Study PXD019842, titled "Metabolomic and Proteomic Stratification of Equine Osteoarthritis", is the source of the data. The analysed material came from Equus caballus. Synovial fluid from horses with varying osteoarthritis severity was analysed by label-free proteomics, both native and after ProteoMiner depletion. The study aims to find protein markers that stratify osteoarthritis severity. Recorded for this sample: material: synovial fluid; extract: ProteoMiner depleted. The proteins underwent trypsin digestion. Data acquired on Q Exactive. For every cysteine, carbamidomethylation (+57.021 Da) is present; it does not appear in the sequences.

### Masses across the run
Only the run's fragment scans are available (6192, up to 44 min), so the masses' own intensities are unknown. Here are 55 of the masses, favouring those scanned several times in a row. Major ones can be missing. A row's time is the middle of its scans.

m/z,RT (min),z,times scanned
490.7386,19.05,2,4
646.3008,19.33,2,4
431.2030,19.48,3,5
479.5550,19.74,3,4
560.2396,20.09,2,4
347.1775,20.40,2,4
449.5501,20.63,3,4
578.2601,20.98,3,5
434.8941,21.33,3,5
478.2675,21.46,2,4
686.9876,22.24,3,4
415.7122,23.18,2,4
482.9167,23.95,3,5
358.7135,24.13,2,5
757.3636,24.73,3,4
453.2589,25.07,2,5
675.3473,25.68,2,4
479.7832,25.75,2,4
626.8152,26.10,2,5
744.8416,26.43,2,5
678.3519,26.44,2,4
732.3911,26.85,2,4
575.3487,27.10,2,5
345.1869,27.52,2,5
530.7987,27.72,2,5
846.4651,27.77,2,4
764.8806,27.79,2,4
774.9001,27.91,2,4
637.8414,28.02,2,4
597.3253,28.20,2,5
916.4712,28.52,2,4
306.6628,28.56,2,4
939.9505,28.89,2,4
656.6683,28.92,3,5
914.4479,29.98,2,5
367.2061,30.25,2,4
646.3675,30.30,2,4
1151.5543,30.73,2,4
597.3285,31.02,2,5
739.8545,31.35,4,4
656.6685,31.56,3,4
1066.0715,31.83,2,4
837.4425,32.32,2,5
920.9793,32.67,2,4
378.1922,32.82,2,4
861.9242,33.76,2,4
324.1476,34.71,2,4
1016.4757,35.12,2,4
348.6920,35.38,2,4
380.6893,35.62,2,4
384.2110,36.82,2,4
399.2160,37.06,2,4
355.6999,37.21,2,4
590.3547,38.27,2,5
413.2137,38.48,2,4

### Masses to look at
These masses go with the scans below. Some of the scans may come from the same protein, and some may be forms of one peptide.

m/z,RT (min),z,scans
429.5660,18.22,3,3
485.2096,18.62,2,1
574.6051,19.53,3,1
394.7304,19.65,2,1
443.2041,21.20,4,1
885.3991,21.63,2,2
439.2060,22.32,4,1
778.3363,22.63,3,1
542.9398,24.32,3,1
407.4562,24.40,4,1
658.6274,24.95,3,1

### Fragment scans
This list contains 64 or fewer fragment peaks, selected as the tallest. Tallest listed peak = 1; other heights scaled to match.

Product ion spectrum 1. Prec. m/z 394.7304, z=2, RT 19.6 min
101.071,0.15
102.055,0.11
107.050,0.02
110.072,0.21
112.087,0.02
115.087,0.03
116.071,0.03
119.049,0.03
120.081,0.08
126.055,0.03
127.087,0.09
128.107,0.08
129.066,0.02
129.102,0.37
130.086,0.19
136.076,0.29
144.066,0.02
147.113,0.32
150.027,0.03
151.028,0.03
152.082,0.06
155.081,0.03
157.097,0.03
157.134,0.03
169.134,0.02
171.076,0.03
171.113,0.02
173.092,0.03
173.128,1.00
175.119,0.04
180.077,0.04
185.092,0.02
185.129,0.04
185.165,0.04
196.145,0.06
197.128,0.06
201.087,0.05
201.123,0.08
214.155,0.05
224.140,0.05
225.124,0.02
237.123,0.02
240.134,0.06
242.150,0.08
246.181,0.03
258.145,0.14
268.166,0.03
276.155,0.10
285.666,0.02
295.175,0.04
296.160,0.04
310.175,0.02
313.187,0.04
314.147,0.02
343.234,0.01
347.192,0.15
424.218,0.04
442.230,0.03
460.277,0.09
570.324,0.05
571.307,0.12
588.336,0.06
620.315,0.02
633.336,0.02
Top candidate: SLQLAEK
Probability correct: 0.99
Ion assignments: y1 +K (147.113) | y2 +E (276.155) | y3 +A (347.192) | y4 +L (460.277) | y5 +Q (588.336) | b2 +SL (201.123) | y1-18 (129.102) | y1-17 (130.086) | y2-18 (258.145) | y5-18 (570.324) | y5-17 (571.307) | y5-18^2 (285.666) | a2 (173.128) | int(LA-28) (157.134) | int(AE-28) (173.092) | int(LA) (185.129) | int(AE) (201.087) | int(LQ-28) (214.155) | int(LQ) (242.150) | int(QLA) (313.187) | int(QLAE) (442.230) | immonium Q (101.071) | immonium E (102.055)

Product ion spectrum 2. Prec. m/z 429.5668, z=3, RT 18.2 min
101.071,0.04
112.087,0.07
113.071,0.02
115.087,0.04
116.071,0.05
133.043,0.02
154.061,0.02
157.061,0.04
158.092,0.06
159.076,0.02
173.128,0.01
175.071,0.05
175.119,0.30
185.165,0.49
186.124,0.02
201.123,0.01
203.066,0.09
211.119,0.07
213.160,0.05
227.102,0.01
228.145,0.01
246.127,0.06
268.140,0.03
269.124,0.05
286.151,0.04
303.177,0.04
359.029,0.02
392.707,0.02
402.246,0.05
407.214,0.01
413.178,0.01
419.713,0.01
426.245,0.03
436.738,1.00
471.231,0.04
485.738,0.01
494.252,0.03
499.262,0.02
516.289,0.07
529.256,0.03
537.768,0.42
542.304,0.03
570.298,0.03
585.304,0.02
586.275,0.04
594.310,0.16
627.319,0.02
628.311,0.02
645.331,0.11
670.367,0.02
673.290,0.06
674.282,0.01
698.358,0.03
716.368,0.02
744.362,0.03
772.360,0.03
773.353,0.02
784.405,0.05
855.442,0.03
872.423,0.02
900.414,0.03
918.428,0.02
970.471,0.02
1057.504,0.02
Top candidate: VISDARENVQR
Probability correct: 0.99
Ion assignments: y1 +R (175.119) | y2 +Q (303.177) | y3 +V (402.246) | y4 +N (516.289) | y5 +E (645.331) | y7^2 +AR (436.738) | y8^2 +D (494.252) | y9^2 +S (537.768) | y10^2 +I (594.310) | b2 +VI (213.160) | y1-17 (158.092) | y2-17 (286.151) | y4-17 (499.262) | y5-18 (627.319) | y6-17 (784.405) | y6-17^2 (392.707) | y7-17 (855.442) | y8-17 (970.471) | y8-17^2 (485.738) | y9-17 (1057.504) | y9-17^2 (529.256) | y10-18^2 (585.304) | a2 (185.165) | int(IS-28) (173.128) | int(SD-28) (175.071) | int(IS) (201.123) | int(SD) (203.066) | int(AR) (228.145) | int(AREN) (471.231) | immonium Q (101.071) | immonium R-17 (112.087)

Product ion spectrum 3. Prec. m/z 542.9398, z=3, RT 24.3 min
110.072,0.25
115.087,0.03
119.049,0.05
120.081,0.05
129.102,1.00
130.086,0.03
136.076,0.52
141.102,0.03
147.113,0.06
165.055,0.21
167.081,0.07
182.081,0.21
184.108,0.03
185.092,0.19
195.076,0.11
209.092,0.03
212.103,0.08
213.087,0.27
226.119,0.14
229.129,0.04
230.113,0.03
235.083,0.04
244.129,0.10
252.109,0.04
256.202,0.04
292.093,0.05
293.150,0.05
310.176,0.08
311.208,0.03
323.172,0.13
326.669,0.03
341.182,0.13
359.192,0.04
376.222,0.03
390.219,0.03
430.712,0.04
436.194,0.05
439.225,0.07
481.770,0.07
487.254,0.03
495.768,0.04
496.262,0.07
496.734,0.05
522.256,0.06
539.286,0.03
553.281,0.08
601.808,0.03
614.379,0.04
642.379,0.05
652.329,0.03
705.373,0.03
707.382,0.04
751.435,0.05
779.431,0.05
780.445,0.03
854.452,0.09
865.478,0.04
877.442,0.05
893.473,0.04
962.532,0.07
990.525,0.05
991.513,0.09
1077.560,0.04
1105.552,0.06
Top candidate: DPNHFRPAGLPDKY
Probability correct: 0.90
Ion assignments: y1 +Y (182.081) | y2 +K (310.176) | y4 +PD (522.256) | b2 +DP (213.087) | b9^2 (496.734) | b10 +L (1105.552) | b10^2 (553.281) | b11^2 +P (601.808) | y2-17 (293.150) | b2-18 (195.076) | a2 (185.092) | a10 (1077.560) | int(PAG) (226.119) | int(PDK) (341.182) | int(PNHFR) (652.329) | immonium H (110.072) | immonium F (120.081) | immonium Y (136.076)

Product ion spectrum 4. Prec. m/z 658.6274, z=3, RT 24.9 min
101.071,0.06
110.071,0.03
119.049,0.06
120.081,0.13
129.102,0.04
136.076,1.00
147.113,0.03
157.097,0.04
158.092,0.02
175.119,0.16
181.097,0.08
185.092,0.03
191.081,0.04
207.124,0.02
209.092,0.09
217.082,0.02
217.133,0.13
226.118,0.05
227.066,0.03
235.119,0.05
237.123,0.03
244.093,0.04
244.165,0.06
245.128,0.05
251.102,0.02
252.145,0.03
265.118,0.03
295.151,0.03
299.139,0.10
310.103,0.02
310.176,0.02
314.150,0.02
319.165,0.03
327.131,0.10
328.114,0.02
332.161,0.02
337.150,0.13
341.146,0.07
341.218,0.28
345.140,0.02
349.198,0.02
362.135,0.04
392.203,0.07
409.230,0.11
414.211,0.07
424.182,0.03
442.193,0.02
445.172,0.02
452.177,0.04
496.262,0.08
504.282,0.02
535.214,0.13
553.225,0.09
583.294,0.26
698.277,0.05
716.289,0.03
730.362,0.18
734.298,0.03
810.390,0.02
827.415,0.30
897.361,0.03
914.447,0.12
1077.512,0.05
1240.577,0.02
Top candidate: EPQDTYYYSPFSSPHR
Probability correct: 0.99
Ion assignments: y1 +R (175.119) | y3 +PH (409.230) | y4 +S (496.262) | y5 +S (583.294) | y6 +F (730.362) | y7 +P (827.415) | y7^2 (414.211) | y8 +S (914.447) | y9 +Y (1077.512) | y10 +Y (1240.577) | b6 (734.298) | b7 +Y (897.361) | y1-17 (158.092) | y2-17 (295.151) | y3-17 (392.203) | y7-17 (810.390) | b2-18 (209.092) | b3-18 (337.150) | b4-18 (452.177) | b5-18 (553.225) | b6-18 (716.289) | int(SP-28) (157.097) | int(SP) (185.092) | int(PH-28) (207.124) | int(DT) (217.082) | int(PF-28) (217.133) | int(PQ) (226.118) | int(PH) (235.119) | int(TY-28) (237.123) | int(QD) (244.093) | int(PF) (245.128) | int(YS) (251.102) | int(TY) (265.118) | int(YY-28) (299.139) | int(SPF-18) (314.150) | int(YY) (327.131) | int(SPF) (332.161) | int(PQD) (341.146) | int(QDT) (345.140) | int(PQDT) (442.193) | immonium Q (101.071) | immonium H (110.071) | immonium F (120.081) | immonium Y (136.076)

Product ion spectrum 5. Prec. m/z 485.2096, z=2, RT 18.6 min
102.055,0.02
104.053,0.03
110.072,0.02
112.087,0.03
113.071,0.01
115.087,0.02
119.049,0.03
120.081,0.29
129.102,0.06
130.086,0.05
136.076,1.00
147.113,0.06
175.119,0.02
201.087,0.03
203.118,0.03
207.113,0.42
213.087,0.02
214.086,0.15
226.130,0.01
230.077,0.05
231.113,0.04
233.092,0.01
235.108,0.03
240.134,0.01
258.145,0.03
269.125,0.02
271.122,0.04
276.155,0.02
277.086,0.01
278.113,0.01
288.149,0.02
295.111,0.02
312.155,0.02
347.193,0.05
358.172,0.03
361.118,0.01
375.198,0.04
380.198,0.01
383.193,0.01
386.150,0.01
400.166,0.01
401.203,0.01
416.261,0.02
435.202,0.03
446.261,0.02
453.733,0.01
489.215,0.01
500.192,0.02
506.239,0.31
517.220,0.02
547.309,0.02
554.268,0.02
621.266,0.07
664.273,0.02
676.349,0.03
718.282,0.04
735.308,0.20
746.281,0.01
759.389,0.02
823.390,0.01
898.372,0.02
Top candidate: AYNDMREA
Probability correct: 0.99
Ion assignments: y3 +REA (375.198) | y4 +M (506.239) | y5 +D (621.266) | y6 +N (735.308) | y7 +Y (898.372) | b2 +AY (235.108) | y2-18 (201.087) | y3-17 (358.172) | y4-17 (489.215) | y6-17 (718.282) | a2 (207.113) | int(ND) (230.077) | int(YN) (278.113) | int(MR) (288.149) | int(NDM) (361.118) | int(NDMR) (517.220) | immonium E (102.055) | immonium M (104.053) | immonium R-17 (112.087) | immonium Y (136.076)

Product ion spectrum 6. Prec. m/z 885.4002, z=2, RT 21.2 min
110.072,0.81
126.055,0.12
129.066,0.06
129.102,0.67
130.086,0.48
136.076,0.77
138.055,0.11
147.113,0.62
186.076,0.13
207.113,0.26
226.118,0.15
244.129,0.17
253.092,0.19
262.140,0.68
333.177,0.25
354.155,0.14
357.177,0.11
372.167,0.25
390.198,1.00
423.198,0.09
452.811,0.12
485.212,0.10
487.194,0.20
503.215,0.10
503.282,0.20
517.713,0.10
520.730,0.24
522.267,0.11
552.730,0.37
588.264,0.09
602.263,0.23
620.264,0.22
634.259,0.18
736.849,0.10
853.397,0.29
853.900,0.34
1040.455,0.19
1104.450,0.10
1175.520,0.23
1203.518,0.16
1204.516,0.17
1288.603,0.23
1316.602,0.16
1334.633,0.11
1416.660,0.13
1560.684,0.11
Top candidate: AYHDM(ox)REANYIGADK
Probability correct: 0.99
Ion assignments: y1 +K (147.113) | y2 +D (262.140) | y3 +A (333.177) | y4 +G (390.198) | y5 +I (503.282) | b3 +AYH (372.167) | b4 +D (487.194) | b9 (1104.450) | b9^2 (552.730) | b10^2 +Y (634.259) | y1-18 (129.102) | y1-17 (130.086) | y2-18 (244.129) | y12-64 (1334.633) | b3-18 (354.155) | b9-64 (1040.455) | b10-64 (1203.518) | b11-64 (1316.602) | a2 (207.113) | parent-64^2 (853.397) | int(GA) (129.066) | int(HD) (253.092) | int(IGAD) (357.177) | immonium H (110.072) | immonium Y (136.076) | parent-64^2 isotope (853.900) | b10-64 isotope (1204.516)

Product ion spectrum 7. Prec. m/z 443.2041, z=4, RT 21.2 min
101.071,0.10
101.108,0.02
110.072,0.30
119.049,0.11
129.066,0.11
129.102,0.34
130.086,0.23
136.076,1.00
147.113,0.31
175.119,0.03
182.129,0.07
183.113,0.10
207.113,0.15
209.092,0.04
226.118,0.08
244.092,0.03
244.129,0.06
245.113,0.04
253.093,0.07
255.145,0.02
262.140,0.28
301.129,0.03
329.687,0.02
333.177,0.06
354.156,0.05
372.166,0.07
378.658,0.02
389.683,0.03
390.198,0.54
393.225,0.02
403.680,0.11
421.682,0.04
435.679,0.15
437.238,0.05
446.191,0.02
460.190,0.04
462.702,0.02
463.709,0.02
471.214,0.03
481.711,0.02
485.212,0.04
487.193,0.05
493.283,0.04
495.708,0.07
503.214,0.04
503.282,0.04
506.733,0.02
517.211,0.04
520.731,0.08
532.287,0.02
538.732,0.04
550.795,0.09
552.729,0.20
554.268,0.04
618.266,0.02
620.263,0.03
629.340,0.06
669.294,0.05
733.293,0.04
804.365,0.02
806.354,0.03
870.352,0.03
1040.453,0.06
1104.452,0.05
The same neutral mass as scan 6, at another charge and at about the same time. The peaks in common include that scan's b4, b9, b9^2, y1, y2, y3, y4 and y5.
Top candidate: AYHDM(ox)REANYIGADK
Probability correct: 0.99
Ion assignments: y1 +K (147.113) | y2 +D (262.140) | y3 +A (333.177) | y4 +G (390.198) | y5 +I (503.282) | b3 +AYH (372.166) | b4 +D (487.193) | b7^2 +M(ox)RE (460.190) | b8^2 +A (495.708) | b9 +N (1104.452) | b9^2 (552.729) | y1-18 (129.102) | y1-17 (130.086) | y2-18 (244.129) | y2-17 (245.113) | b3-18 (354.156) | b9-64 (1040.453) | a2 (207.113) | int(GA-28) (101.071) | int(GA) (129.066) | int(GAD) (244.092) | int(HD) (253.093) | int(YH) (301.129) | immonium K (101.108) | immonium H (110.072) | immonium Y (136.076)

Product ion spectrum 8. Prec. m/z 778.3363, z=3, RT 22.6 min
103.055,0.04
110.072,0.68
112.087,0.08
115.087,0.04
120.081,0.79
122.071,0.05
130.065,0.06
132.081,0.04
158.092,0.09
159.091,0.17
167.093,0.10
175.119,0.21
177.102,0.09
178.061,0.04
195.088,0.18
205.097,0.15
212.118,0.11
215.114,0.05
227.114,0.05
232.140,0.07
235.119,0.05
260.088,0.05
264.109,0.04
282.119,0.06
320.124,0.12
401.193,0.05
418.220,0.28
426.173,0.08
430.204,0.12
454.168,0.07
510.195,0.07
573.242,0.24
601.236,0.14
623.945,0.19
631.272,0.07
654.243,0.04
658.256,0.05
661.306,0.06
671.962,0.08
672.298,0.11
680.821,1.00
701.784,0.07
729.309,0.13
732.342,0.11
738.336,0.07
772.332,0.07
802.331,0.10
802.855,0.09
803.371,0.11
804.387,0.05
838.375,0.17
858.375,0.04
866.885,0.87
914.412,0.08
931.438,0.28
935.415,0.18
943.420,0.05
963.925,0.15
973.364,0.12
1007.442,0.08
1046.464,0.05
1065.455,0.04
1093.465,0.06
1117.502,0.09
Top candidate: FGDSGHGAEDSRADQAANEWGR
Probability correct: 0.99
Ion assignments: y1 +R (175.119) | y2 +G (232.140) | y3 +W (418.220) | y5 +NE (661.306) | y6 +A (732.342) | y8 +QA (931.438) | y9 +D (1046.464) | y10 +A (1117.502) | y12^2 +SR (680.821) | y13^2 +D (738.336) | y14^2 +E (802.855) | y15^2 +A (838.375) | y16^2 +G (866.885) | y17^2 +H (935.415) | y18^2 +G (963.925) | y19^2 +S (1007.442) | y19^3 (671.962) | y21^2 +GD (1093.465) | y21^3 (729.309) | b2 +FG (205.097) | b3 +D (320.124) | b6 +SGH (601.236) | b7 +G (658.256) | b10 +AED (973.364) | b14^2 (701.784) | y1-17 (158.092) | y2-17 (215.114) | y3-17 (401.193) | y8-17 (914.412) | y16-17^2 (858.375) | a2 (177.102) | a6 (573.242) | parent-18^3 (772.332) | int(GH-28) (167.093) | int(GH) (195.088) | int(GDS) (260.088) | int(SGH-18) (264.109) | int(SGH) (282.119) | int(DSRA) (430.204) | immonium H (110.072) | immonium R-17 (112.087) | immonium F (120.081) | immonium W (159.091) | y19^3 isotope (672.298)

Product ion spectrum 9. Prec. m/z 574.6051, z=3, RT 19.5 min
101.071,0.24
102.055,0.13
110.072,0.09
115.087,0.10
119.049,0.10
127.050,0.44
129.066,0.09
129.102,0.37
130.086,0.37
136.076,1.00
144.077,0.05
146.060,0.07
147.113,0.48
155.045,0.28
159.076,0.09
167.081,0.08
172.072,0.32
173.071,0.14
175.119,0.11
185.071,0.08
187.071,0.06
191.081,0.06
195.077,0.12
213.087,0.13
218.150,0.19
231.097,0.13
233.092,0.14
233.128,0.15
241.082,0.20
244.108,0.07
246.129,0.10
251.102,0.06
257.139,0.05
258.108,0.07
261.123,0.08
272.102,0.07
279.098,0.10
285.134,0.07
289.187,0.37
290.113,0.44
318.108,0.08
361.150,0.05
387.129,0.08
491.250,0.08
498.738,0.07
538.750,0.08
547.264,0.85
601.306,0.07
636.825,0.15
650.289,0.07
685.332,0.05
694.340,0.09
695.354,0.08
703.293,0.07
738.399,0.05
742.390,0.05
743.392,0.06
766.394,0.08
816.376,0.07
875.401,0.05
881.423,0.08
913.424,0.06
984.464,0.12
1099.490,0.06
Top candidate: GNYDAAQRGPGGAW(diox)AAK
Probability correct: 0.35
Ion assignments: y1 +K (147.113) | y2 +A (218.150) | y3 +A (289.187) | y12^2 (601.306) | y13^2 +A (636.825) | y14^2 +D (694.340) | b2 +GN (172.072) | y1-18 (129.102) | y1-17 (130.086) | y14-18^2 (685.332) | b2-17 (155.045) | b3-17 (318.108) | a2 (144.077) | int(DAA) (258.108) | int(AW(diox)A) (361.150) | immonium Q (101.071) | immonium Y (136.076)

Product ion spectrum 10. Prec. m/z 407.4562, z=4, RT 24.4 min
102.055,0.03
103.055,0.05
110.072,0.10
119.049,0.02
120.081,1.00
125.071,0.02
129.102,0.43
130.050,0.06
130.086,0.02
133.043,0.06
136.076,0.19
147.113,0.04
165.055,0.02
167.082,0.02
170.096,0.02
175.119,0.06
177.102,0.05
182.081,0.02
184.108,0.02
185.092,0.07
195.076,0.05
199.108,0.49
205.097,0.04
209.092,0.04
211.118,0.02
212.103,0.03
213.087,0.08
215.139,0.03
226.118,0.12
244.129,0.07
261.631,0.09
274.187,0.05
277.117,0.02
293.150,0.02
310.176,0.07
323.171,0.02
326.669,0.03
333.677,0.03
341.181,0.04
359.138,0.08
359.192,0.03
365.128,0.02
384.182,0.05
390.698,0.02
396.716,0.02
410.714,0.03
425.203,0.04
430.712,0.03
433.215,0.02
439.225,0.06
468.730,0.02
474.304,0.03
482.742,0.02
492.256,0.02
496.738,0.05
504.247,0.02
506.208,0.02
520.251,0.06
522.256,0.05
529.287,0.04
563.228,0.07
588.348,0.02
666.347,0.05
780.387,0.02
Same neutral mass as scan 3, in a different charge state and at about the same time. Recurring here: that scan's b2, b9^2, y1, y2 and y4.
Top candidate: DPNHFRPAGLPDKY
Probability correct: 0.99
Ion assignments: y1 +Y (182.081) | y2 +K (310.176) | y3 +D (425.203) | y4 +P (522.256) | y4^2 (261.631) | b2 +DP (213.087) | b6^2 (384.182) | b9^2 +PAG (496.738) | y2-17 (293.150) | y4-18 (504.247) | b2-18 (195.076) | a2 (185.092) | int(PN-28) (184.108) | int(PN) (212.103) | int(PAG) (226.118) | int(DK) (244.129) | int(PDK) (341.181) | immonium H (110.072) | immonium F (120.081) | immonium Y (136.076)

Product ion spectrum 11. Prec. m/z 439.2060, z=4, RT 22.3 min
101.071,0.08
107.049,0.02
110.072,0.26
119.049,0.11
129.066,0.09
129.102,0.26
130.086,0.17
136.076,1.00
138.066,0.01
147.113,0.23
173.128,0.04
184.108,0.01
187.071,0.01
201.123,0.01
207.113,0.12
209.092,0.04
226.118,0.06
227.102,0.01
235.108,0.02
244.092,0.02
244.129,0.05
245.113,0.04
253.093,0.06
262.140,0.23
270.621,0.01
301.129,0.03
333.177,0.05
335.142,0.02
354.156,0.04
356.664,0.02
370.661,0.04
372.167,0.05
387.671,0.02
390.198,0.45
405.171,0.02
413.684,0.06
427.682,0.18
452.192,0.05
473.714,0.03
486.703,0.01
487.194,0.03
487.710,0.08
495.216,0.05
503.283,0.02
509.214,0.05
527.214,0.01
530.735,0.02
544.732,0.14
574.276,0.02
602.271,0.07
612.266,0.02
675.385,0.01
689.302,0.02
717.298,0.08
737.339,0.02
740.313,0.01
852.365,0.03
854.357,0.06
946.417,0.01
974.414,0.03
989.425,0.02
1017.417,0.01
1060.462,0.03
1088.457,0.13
Against scan 6, the neutral mass is about 15.99 Da lighter. Recurring here: that scan's b3, b4, y1, y2, y3, y4 and y5. Moved by the same mass, divided by the ion's charge: that scan's b9 to 1088.457, b9^2 to 544.732.
Top candidate: AYHDMREANYIGADK
Probability correct: 0.99
Ion assignments: y1 +K (147.113) | y2 +D (262.140) | y3 +A (333.177) | y4 +G (390.198) | y5 +I (503.283) | b2 +AY (235.108) | b3 +H (372.167) | b4 +D (487.194) | b6^2 +MR (387.671) | b7^2 +E (452.192) | b8 +A (974.414) | b8^2 (487.710) | b9 +N (1088.457) | b9^2 (544.732) | y1-18 (129.102) | y1-17 (130.086) | y2-18 (244.129) | y2-17 (245.113) | b3-18 (354.156) | a2 (207.113) | a8 (946.417) | a9 (1060.462) | int(GA-28) (101.071) | int(GA) (129.066) | int(AD) (187.071) | int(GAD) (244.092) | int(HD) (253.093) | int(YH) (301.129) | immonium H (110.072) | immonium Y (136.076)

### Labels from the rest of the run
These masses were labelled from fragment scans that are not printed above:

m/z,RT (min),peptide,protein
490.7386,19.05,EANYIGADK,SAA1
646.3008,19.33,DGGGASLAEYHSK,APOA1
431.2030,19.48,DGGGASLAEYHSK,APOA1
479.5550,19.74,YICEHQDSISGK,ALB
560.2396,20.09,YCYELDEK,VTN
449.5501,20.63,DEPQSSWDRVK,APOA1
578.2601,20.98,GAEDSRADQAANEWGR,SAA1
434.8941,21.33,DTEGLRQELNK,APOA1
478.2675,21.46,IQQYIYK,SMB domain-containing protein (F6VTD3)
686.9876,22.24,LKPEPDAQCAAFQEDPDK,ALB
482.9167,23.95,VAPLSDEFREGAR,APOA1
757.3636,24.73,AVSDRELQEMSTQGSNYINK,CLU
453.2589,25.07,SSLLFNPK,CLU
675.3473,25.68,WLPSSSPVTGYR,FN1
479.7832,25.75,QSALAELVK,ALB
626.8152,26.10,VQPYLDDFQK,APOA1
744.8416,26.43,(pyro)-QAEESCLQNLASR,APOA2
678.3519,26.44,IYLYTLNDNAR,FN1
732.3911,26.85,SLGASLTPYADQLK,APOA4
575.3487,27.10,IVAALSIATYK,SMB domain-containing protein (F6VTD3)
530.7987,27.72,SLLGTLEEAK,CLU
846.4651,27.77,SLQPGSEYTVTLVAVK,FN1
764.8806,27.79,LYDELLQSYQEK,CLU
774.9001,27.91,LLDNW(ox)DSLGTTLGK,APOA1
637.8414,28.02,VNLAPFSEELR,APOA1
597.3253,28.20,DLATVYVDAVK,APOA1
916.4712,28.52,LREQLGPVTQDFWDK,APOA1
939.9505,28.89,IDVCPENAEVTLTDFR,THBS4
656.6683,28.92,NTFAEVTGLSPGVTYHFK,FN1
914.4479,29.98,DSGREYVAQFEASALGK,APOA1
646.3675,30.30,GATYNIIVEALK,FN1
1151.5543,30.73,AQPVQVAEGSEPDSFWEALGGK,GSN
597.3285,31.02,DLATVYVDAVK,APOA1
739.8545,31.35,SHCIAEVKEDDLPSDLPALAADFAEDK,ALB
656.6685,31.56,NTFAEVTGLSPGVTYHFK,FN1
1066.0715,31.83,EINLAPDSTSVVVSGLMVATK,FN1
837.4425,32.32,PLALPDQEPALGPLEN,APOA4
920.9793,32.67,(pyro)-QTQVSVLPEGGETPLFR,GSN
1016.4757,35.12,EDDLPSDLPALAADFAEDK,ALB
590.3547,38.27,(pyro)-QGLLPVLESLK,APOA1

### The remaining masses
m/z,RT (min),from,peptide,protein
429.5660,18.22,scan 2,VISDARENVQR,a variant or close relative of SAA1
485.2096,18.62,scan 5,AYNDMREA,SAA1
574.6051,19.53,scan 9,GNYDAAQRGPGGAW(diox)AAK (only a guess),"a variant or close relative of SAA1, if the peptide is right"
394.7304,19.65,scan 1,SLQLAEK,CLU
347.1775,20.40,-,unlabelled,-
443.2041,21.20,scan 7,AYHDM(ox)REANYIGADK,a variant or close relative of SAA1
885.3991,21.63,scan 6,AYHDM(ox)REANYIGADK,a variant or close relative of SAA1
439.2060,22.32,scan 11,AYHDMREANYIGADK,a variant or close relative of SAA1
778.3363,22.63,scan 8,FGDSGHGAEDSRADQAANEWGR,a variant or close relative of SAA1
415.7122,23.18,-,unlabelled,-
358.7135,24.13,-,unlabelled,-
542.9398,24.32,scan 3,DPNHFRPAGLPDKY,a variant or close relative of SAA1
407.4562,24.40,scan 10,DPNHFRPAGLPDKY,a variant or close relative of SAA1
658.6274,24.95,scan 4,EPQDTYYYSPFSSPHR,CLU
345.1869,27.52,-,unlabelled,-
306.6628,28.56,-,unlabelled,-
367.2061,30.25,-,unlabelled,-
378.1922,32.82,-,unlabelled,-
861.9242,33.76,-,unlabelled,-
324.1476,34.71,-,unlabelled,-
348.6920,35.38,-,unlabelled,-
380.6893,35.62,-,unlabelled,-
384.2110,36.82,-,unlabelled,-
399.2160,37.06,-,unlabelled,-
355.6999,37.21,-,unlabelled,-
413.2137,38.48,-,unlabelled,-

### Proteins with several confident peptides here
- Scans 1 and 4: 2 peptides of Clusterin (CLU, Q29482). These scans cover residues 198-213 and 330-336 of its 449 residues.
- Scans 2, 3, 5, 6, 7, 8, 10 and 11: 5 peptides of Serum amyloid A protein (SAA1, P19857) or of its close relatives. Scan 9 may belong here too.